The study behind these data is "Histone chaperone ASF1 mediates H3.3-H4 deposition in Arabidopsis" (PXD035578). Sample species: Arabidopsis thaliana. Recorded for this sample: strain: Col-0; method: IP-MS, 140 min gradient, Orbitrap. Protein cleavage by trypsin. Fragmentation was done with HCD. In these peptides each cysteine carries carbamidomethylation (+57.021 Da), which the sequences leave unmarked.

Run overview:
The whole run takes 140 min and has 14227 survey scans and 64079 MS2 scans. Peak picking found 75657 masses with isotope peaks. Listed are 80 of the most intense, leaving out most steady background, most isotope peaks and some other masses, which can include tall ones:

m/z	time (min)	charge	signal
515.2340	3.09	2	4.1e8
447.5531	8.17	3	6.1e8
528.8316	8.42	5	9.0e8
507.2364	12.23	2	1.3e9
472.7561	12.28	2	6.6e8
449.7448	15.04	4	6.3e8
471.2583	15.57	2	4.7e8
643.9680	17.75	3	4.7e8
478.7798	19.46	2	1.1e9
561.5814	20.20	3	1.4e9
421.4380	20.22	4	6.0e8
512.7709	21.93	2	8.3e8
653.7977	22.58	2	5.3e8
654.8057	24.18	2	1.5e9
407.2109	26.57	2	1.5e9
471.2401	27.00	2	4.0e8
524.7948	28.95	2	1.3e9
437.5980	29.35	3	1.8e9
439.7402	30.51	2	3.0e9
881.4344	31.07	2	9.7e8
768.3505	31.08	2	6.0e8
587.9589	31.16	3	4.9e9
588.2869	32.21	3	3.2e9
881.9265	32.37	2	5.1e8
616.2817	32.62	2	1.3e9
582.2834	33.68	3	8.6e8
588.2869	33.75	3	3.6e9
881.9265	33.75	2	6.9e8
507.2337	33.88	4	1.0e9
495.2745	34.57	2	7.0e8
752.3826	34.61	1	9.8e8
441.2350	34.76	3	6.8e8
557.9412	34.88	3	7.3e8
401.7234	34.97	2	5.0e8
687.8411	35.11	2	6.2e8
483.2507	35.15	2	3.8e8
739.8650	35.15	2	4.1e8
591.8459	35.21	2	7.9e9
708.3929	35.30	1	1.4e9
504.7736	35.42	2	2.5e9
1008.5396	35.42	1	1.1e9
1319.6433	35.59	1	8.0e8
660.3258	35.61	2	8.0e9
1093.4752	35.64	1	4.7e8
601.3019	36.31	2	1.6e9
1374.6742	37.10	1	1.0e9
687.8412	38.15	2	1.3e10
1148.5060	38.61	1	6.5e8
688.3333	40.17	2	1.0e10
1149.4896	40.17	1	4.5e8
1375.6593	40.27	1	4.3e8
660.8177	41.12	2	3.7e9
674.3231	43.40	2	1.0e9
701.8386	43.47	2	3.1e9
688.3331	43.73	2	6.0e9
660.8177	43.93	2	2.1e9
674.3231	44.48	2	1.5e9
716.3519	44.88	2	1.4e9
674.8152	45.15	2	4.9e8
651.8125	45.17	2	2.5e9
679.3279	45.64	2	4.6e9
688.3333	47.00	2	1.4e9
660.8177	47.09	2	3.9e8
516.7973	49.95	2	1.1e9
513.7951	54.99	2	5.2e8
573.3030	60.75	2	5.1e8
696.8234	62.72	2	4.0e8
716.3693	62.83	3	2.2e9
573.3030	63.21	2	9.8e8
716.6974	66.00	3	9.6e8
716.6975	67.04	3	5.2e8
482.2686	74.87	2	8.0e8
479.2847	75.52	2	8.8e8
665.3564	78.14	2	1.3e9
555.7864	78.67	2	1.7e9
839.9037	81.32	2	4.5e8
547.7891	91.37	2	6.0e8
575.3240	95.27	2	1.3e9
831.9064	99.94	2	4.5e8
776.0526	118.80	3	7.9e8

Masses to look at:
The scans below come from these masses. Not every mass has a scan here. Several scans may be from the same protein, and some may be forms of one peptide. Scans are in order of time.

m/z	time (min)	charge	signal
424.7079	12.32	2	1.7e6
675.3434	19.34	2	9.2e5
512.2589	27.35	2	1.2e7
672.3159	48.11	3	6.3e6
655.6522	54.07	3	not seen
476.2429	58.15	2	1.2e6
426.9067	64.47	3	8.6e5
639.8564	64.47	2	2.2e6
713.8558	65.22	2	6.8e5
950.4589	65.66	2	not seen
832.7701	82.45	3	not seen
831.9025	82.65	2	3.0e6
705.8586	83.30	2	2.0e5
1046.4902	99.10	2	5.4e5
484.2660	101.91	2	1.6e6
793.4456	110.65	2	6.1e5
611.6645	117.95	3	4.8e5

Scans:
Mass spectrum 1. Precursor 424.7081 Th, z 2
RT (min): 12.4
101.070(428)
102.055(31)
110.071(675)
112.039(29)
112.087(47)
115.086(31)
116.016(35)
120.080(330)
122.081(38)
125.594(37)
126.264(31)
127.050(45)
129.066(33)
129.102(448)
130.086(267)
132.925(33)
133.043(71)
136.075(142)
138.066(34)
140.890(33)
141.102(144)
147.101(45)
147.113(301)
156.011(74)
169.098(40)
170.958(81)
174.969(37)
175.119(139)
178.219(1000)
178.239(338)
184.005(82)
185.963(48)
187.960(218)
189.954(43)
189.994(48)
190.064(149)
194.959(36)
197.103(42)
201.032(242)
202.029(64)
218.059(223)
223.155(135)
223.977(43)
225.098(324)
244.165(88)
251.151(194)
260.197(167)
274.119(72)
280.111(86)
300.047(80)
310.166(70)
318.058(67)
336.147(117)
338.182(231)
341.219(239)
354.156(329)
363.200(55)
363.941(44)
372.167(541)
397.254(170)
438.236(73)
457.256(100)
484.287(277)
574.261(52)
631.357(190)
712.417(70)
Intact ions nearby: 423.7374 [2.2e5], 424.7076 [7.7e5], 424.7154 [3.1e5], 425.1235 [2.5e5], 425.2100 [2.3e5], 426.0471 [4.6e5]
Shortlist: {"GCFSHLK": 0.99}
Source protein: EMB2765 (AXX17_At2g35650, A0A178VV92)
Peaks accounted for:
110.071: imm. H
120.080: imm. F
129.102: y1-H2O
130.086: y1-NH3
133.043: imm. C(cam)
147.113: y1
190.064: a2
218.059: b2
260.197: y2
338.182: int(SHL)
354.156: int(FSH-H2O)
372.167: int(FSH)
397.254: y3
484.287: y4
631.357: y5

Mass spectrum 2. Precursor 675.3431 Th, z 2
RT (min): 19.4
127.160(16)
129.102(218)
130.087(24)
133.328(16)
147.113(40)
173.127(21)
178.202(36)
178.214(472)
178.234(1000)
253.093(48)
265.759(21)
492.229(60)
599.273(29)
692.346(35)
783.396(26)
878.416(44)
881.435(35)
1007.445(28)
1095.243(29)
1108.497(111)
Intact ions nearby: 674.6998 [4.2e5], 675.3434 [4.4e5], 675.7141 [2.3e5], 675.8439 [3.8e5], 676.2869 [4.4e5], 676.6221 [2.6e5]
Shortlist: {"KITEGESITEDK": 0.90}
Source protein: Uncharacterized protein At2g22400 (At2g22400, Q9SJZ4)
Peaks accounted for:
129.102: y1-H2O
130.087: y1-NH3
147.113: y1
492.229: y4
692.346: y6
878.416: y8
1007.445: y9
1108.497: y10

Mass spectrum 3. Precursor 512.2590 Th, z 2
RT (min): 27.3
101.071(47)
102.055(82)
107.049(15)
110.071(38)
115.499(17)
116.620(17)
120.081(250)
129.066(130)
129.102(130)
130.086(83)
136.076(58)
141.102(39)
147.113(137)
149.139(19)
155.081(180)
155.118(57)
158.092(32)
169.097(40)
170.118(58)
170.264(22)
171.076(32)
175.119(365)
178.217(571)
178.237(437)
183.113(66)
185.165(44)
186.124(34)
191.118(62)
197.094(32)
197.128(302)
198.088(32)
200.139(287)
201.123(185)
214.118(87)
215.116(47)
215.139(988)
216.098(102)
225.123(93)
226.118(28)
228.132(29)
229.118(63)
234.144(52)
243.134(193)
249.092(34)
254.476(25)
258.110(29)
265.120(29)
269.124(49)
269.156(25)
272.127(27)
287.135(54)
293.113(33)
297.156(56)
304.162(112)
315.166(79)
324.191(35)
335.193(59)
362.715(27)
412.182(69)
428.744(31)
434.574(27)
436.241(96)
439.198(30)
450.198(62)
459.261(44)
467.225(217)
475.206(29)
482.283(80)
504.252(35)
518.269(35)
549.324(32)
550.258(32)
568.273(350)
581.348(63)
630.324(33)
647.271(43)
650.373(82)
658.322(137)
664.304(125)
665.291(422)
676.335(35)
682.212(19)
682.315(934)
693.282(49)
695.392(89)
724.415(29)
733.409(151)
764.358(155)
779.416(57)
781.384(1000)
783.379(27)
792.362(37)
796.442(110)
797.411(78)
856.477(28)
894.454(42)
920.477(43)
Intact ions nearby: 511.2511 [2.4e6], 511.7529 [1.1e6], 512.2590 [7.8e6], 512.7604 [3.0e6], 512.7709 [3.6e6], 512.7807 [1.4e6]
Shortlist: {"EIVNTYER": 0.99}
Source protein: Exocyst complex component SEC6 (SEC6, Q94AI6)
Peaks accounted for:
102.055: a1
136.076: imm. Y
158.092: y1-NH3
175.119: y1
186.124: int(VN-CO)
198.088: int(NT-H2O)
214.118: int(VN)
215.139: a2
216.098: int(NT)
225.123: b2-H2O
243.134: b2
265.120: int(TY)
287.135: y2-NH3
293.113: int(YE)
297.156: int(VNT-H2O)
304.162: y2
315.166: int(VNT)
324.191: b3-H2O
450.198: y3-NH3
467.225: y3
550.258: y4-H2O
568.273: y4
664.304: y5-H2O
665.291: y5-NH3
682.315: y5
764.358: y6-NH3
781.384: y6
Probably mixed in: DITNVAVHR/2 at m/z 512.78, with b2 229.118, y4 482.283, y5 581.348, y6 695.392, y7 796.442

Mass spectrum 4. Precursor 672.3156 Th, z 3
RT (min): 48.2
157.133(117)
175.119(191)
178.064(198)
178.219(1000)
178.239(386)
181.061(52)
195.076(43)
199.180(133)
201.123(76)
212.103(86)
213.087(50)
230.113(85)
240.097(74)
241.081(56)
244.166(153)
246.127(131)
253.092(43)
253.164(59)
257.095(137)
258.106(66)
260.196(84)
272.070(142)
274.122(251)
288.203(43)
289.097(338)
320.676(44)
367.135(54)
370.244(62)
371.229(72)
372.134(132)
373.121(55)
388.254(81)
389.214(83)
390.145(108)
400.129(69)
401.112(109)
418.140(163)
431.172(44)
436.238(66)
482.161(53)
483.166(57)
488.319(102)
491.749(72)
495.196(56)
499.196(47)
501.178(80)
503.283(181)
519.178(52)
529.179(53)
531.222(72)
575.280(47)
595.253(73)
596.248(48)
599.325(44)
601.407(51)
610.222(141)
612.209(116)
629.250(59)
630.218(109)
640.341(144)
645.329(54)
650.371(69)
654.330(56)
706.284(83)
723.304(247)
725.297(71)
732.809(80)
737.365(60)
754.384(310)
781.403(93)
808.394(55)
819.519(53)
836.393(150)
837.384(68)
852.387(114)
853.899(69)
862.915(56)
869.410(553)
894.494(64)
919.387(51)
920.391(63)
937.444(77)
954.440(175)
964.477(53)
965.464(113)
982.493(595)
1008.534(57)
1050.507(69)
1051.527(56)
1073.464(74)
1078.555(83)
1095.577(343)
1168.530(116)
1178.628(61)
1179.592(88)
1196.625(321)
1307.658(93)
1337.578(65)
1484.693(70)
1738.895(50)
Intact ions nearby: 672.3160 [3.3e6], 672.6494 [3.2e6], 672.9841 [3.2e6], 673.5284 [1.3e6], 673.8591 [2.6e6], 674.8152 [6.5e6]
Shortlist: {"LCQECQTLIDNHDQIK": 0.99}
Source protein: Exocyst complex component SEC6 (SEC6, Q94AI6)
Peaks accounted for:
246.127: a2
260.196: y2
274.122: b2
320.676: y5++
367.135: int(DNH)
370.244: y3-H2O
371.229: y3-NH3
372.134: int(CQT-H2O)
388.254: y3
390.145: int(CQT)
400.129: int(CQE-H2O)
418.140: int(CQE)
482.161: int(DNHD)
491.749: y8++
495.196: int(NHDQ)
503.283: y4
531.222: b4
640.341: y5
654.330: y11-NH3++
754.384: y6
852.387: y7-NH3
869.410: y7
964.477: y8-H2O
965.464: y8-NH3
982.493: y8
1078.555: y9-NH3
1095.577: y9
1179.592: y10-NH3
1196.625: y10
1307.658: y11-NH3

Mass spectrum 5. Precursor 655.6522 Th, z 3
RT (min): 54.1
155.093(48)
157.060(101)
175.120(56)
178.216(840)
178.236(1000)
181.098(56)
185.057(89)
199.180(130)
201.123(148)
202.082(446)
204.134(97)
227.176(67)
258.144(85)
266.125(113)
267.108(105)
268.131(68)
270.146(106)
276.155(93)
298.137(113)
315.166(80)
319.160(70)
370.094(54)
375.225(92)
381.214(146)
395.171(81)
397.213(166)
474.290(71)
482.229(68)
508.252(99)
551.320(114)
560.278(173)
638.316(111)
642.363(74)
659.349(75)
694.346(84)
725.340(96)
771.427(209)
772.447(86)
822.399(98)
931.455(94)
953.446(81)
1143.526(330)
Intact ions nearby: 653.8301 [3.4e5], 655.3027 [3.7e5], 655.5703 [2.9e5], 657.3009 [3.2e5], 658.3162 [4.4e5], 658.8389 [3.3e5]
Shortlist: {"SNILEHQPDCPAEVVEK": 0.99}
Source protein: Exocyst complex component SEC6 (SEC6, Q94AI6)
Peaks accounted for:
185.057: b2-NH3
202.082: b2
258.144: y2-H2O
276.155: y2
298.137: b3-NH3
315.166: b3
375.225: y3
474.290: y4
508.252: int(LEHQ)
694.346: b6
771.427: y7
822.399: b7
931.455: y8
1143.526: y10

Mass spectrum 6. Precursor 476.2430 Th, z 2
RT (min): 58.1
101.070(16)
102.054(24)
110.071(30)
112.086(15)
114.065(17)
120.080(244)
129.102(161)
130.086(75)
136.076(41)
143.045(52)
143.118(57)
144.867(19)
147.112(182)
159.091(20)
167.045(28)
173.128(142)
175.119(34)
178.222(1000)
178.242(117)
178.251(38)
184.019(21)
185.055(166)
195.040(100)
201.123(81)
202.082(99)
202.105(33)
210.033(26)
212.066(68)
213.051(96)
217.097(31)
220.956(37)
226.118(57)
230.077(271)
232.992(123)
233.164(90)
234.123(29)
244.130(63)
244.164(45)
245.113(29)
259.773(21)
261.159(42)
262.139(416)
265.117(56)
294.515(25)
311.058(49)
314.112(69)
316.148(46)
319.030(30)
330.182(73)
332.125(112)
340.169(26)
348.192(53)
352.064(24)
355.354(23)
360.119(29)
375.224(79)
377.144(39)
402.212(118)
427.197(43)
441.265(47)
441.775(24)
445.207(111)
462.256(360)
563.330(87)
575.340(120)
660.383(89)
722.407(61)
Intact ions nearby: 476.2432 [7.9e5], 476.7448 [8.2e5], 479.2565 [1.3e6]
Shortlist: {"DNFISIDK": 0.99}
Source protein: Exocyst complex component SEC6 (SEC6, Q94AI6)
Peaks accounted for:
120.080: imm. F
129.102: y1-H2O
130.086: y1-NH3
147.112: y1
202.082: a2
212.066: b2-H2O
213.051: b2-NH3
230.077: b2
244.130: y2-H2O
245.113: y2-NH3
262.139: y2
316.148: int(SID)
330.182: int(FIS-H2O)
348.192: int(FIS)
360.119: b3-NH3
375.224: y3
377.144: b3
462.256: y4
575.340: y5
722.407: y6

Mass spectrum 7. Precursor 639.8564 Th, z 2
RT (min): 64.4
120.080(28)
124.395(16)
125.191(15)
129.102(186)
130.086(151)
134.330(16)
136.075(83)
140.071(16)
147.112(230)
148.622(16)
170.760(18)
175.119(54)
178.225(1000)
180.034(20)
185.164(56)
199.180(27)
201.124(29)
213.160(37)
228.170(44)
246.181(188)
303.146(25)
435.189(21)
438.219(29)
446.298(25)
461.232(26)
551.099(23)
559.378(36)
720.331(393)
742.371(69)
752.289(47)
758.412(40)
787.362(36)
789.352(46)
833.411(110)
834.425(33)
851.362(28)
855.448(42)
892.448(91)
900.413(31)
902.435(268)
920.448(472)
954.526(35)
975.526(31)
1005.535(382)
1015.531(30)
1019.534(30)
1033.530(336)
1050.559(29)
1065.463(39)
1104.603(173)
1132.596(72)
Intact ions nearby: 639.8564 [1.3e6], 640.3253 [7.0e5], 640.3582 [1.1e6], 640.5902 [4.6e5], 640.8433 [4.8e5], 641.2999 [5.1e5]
Shortlist: {"YRDLGDLSIVK": 0.99}
Source protein: EMB2765 (AXX17_At2g35650, A0A178VV92)
Peaks accounted for:
129.102: y1-H2O
130.086: y1-NH3
136.075: imm. Y
147.112: y1
185.164: int(IV-CO)
201.124: int(LS)
213.160: int(IV)
228.170: y2-H2O
246.181: y2
303.146: b2-NH3
446.298: y4
559.378: y5
720.331: b6
833.411: b7
892.448: a8
902.435: b8-H2O
920.448: b8
1005.535: a9
1033.530: b9
1104.603: a10
1132.596: b10

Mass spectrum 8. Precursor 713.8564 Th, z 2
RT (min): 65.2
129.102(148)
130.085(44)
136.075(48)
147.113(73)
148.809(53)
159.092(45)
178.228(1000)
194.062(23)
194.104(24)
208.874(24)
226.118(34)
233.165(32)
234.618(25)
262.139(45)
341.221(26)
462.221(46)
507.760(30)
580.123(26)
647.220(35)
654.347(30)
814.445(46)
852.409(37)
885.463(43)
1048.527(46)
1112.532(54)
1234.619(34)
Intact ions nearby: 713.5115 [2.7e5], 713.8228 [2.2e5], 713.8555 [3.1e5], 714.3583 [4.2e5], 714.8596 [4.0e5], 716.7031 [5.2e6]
Shortlist: {"KWYM[+15.9949]NILEADK": 0.99}
Source protein: Exocyst complex component SEC6 (SEC6, Q94AI6)
Peaks accounted for:
129.102: y1-H2O
130.085: y1-NH3
136.075: imm. Y
147.113: y1
159.092: imm. W
262.139: y2
462.221: y4
852.409: b6
1048.527: y9-CH4SO
1112.532: y9
1234.619: y10-CH4SO

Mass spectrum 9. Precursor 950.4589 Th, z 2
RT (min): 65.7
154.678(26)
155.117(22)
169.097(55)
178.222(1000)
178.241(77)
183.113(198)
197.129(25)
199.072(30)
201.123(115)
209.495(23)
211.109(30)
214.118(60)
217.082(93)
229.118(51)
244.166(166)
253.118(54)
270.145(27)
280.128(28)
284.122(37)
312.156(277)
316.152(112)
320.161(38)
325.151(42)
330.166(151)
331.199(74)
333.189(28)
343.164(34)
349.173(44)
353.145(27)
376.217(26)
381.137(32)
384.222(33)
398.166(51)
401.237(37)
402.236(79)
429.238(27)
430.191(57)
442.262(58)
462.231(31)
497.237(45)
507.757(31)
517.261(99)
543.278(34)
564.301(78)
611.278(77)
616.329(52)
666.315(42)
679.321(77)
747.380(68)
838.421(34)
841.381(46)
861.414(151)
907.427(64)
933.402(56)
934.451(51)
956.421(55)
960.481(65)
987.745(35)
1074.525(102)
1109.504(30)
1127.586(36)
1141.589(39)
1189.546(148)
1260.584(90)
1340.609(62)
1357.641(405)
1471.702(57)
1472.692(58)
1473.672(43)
Shortlist: {"ISEVNPADNVNMVDASPK": 0.99}
Source protein: EMB2765 (AXX17_At2g35650, A0A178VV92)
Peaks accounted for:
169.097: int(PA)
183.113: b2-H2O
199.072: int(SE-H2O)
201.123: b2
211.109: int(EV-H2O)
214.118: int(VN)
217.082: int(SE)
229.118: int(EV)
244.166: y2
284.122: int(PAD)
312.156: b3-H2O
316.152: int(SEV)
325.151: int(EVN-H2O)
330.166: b3
331.199: y3
343.164: int(EVN)
384.222: y4-H2O
398.166: int(NPAD)
401.237: a4
402.236: y4
429.238: b4
430.191: int(SEVN)
497.237: int(PADNV)
517.261: y5
543.278: b5
611.278: int(PADNVN)
616.329: y6
679.321: y13++
861.414: y8
960.481: y9
1074.525: y10
1189.546: y11
1260.584: y12
1340.609: y13-NH3
1357.641: y13

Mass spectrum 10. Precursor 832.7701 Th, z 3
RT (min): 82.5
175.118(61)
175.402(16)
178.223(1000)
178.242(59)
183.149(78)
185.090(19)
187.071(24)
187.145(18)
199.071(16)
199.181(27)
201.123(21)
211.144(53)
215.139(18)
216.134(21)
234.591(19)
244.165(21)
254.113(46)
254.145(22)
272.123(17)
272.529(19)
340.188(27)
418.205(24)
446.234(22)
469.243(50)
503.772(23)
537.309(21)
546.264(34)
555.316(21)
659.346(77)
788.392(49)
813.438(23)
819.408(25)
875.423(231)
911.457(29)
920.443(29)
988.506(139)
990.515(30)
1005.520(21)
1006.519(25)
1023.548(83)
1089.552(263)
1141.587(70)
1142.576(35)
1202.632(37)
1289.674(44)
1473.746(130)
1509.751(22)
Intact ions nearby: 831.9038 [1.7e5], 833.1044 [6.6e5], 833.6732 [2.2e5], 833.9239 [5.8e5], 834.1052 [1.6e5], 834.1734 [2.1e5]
Shortlist: {"PLESKPGSNLPSSITLSEIQQDR": 0.99}
Source protein: EMB2765 (AXX17_At2g35650, A0A178VV92)
Peaks accounted for:
175.118: y1
183.149: a2
187.145: int(IT-CO)
201.123: int(SI)
211.144: b2
215.139: int(IT)
216.134: int(SK)
254.113: int(PSS-H2O)
272.123: int(PSS)
340.188: b3
418.205: y3
469.243: int(PGSNL)
503.772: b10-NH3++
537.309: b5-H2O
546.264: y4
555.316: b5
659.346: y5
788.392: y6
875.423: y7
988.506: y8
1006.519: b10-NH3
1023.548: b10
1089.552: y9
1202.632: y10
1289.674: y11
1473.746: y13

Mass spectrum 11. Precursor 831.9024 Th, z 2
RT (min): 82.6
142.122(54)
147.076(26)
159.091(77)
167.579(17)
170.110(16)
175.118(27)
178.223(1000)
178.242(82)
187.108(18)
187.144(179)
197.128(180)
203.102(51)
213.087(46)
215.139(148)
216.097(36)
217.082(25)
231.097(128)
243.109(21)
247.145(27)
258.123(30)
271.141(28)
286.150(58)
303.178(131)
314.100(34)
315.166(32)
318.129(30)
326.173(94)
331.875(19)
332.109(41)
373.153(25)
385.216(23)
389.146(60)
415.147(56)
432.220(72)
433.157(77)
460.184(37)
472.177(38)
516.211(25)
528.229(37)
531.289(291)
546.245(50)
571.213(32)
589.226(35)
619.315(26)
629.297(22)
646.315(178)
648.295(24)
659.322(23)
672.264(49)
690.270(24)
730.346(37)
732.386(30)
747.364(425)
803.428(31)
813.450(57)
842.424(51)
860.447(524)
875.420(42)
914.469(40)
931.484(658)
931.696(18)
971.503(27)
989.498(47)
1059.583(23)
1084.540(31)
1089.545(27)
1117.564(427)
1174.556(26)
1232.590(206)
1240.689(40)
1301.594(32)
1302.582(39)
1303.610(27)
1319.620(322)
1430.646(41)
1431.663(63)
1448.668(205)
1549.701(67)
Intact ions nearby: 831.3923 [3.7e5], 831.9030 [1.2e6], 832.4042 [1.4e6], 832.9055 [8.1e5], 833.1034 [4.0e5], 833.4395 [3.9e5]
Shortlist: unassigned

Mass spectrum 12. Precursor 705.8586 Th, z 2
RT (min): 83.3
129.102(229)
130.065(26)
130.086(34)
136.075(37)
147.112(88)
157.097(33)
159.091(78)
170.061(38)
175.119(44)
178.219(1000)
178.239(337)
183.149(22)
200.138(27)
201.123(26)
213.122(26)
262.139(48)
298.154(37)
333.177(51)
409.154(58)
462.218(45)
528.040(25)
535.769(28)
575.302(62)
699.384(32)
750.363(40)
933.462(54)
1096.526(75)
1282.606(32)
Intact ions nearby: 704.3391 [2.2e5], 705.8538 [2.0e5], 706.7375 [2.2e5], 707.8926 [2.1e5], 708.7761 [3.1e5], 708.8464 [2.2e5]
Against scan 8, the neutral mass is about 16.00 Da lighter. The peaks in common include scan 8's y1, y2 and y4. Shifted by that mass: scan 8's y9 to 1096.526.
Shortlist: {"KWYMNILEADK": 0.99}
Source protein: Exocyst complex component SEC6 (SEC6, Q94AI6)
Peaks accounted for:
129.102: y1-H2O
130.086: y1-NH3
136.075: imm. Y
147.112: y1
159.091: imm. W
262.139: y2
298.154: b2-NH3
333.177: y3
409.154: int(YMN)
462.218: y4
575.302: y5
933.462: y8
1096.526: y9
1282.606: y10

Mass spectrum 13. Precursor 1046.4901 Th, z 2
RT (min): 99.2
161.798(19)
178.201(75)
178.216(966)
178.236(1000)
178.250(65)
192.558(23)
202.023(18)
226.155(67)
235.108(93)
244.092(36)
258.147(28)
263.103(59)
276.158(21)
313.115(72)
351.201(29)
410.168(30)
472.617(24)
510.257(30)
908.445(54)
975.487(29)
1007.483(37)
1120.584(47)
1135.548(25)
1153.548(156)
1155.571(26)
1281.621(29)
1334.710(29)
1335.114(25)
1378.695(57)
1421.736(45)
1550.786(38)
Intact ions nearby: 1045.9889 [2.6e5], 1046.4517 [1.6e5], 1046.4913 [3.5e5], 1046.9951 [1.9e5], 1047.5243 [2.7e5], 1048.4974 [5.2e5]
Shortlist: {"DFFSDTPKPVFNGESFEK as its M+1 isotope": 0.90}
Source protein: EMB2765 (AXX17_At2g35650, A0A178VV92)
Peaks accounted for:
235.108: a2
258.147: y2-H2O
263.103: b2
276.158: y2
410.168: b3
510.257: y4
1135.548: y10-H2O
1153.548: y10
1281.621: b11
1378.695: y12

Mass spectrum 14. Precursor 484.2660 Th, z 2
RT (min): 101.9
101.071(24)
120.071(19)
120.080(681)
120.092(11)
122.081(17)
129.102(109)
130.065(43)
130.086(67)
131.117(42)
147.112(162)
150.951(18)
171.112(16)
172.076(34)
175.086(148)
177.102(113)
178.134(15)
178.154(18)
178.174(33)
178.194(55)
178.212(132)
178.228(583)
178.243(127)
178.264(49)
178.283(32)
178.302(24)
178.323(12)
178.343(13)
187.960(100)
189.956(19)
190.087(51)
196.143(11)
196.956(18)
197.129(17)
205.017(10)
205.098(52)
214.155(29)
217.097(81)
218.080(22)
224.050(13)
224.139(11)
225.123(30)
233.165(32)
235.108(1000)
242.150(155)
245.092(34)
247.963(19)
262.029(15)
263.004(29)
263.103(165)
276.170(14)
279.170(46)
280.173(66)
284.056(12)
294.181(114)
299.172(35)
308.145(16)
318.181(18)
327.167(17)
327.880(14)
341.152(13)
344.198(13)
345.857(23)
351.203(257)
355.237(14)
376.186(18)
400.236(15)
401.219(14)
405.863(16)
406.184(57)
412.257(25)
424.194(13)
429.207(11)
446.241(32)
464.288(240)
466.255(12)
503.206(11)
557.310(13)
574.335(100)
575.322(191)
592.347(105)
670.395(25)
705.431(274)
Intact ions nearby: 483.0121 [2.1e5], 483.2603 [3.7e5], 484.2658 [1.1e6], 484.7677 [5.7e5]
Shortlist: {"DFLQLGFK": 0.99}
Source protein: EMB2765 (AXX17_At2g35650, A0A178VV92)
Peaks accounted for:
101.071: imm. Q
120.080: imm. F
129.102: y1-H2O
130.086: y1-NH3
147.112: y1
171.112: int(LG)
177.102: int(GF-CO)
205.098: int(GF)
214.155: int(LQ-CO)
235.108: a2
242.150: int(LQ)
245.092: b2-H2O
263.103: b2
276.170: y2-H2O
294.181: y2
299.172: int(QLG)
318.181: int(LGF)
351.203: y3
355.237: int(LQL)
376.186: b3
412.257: int(LQLG)
446.241: int(QLGF)
464.288: y4
575.322: y5-NH3
592.347: y5
705.431: y6

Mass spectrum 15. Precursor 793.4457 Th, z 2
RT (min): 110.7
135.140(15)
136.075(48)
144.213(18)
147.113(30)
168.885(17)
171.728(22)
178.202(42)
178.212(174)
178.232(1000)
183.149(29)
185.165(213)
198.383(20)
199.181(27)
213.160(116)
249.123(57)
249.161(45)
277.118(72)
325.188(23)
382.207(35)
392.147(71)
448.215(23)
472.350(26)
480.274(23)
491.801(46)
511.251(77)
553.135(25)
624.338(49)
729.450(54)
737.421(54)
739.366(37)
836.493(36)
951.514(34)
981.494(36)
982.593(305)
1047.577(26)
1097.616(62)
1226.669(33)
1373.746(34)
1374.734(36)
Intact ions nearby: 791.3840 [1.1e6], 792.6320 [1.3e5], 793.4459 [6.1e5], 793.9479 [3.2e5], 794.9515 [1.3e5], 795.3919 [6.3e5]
Shortlist: {"VIFEDPGVQELLVK": 0.99}
Source protein: Exocyst complex component SEC6 (SEC6, Q94AI6)
Peaks accounted for:
147.113: y1
185.165: a2
213.160: b2
382.207: int(PGVQ)
392.147: int(FED)
472.350: y4
491.801: y9++
511.251: int(PGVQE)
624.338: int(PGVQEL)
729.450: y6
982.593: y9
1097.616: y10
1226.669: y11

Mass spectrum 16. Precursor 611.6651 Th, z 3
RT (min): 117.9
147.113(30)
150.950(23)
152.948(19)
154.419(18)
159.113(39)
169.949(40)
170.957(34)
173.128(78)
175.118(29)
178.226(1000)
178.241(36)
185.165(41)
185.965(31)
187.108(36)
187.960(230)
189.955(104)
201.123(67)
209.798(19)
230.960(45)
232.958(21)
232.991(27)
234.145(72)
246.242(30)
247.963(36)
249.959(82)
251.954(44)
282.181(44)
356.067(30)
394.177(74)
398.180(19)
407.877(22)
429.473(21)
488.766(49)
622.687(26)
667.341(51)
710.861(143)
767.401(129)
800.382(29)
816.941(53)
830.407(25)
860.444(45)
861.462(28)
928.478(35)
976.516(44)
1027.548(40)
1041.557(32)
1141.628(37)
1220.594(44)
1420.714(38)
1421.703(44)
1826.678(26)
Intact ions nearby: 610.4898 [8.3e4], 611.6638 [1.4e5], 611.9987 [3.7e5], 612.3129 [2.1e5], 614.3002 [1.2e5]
Shortlist: {"LSVLSLEDLRDVVCSK": 0.99}
Source protein: EMB2765 (AXX17_At2g35650, A0A178VV92)
Peaks accounted for:
147.113: y1
173.128: a2
201.123: b2
234.145: y2
282.181: b3-H2O
394.177: y3
488.766: y8++
667.341: y11++
710.861: y12++
767.401: y13++
816.941: y14++
860.444: y15++
976.516: y8
1220.594: y10
1420.714: y12

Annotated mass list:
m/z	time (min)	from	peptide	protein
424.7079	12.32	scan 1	GCFSHLK	EMB2765 (A0A178VV92)
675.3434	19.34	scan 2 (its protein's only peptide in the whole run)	KITEGESITEDK	Uncharacterized protein At2g22400 (Q9SJZ4) (rests on one peptide)
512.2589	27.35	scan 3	EIVNTYER	SEC6
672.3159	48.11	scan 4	LCQECQTLIDNHDQIK	SEC6
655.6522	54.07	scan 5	SNILEHQPDCPAEVVEK	SEC6
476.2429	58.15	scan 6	DNFISIDK	SEC6
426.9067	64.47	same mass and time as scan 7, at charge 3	YRDLGDLSIVK	EMB2765 (A0A178VV92)
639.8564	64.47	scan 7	YRDLGDLSIVK	EMB2765 (A0A178VV92)
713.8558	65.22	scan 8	KWYM[+15.9949]NILEADK	SEC6
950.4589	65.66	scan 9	ISEVNPADNVNMVDASPK	EMB2765 (A0A178VV92)
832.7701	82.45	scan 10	PLESKPGSNLPSSITLSEIQQDR	EMB2765 (A0A178VV92)
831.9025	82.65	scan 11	unknown	-
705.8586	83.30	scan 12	KWYMNILEADK	SEC6
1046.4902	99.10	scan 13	DFFSDTPKPVFNGESFEK as its M+1 isotope	EMB2765 (A0A178VV92)
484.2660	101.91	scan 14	DFLQLGFK	EMB2765 (A0A178VV92)
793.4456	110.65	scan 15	VIFEDPGVQELLVK	SEC6
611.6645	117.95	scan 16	LSVLSLEDLRDVVCSK	EMB2765 (A0A178VV92)

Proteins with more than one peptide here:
- Scans 1, 7, 9, 10, 13, 14 and 16: 7 peptides of EMB2765 (AXX17_At2g35650, A0A178VV92). These scans cover residues 32-54, 416-431, 821-838, 1033-1050, 1057-1063, 1109-1116 and 1212-1222 of its 1509 residues.
- Scans 3, 4, 5, 6, 8, 12 and 15: 6 peptides of Exocyst complex component SEC6 (SEC6, Q94AI6). These scans cover residues 79-102, 140-147, 409-419, 549-562 and 678-694 of its 752 residues.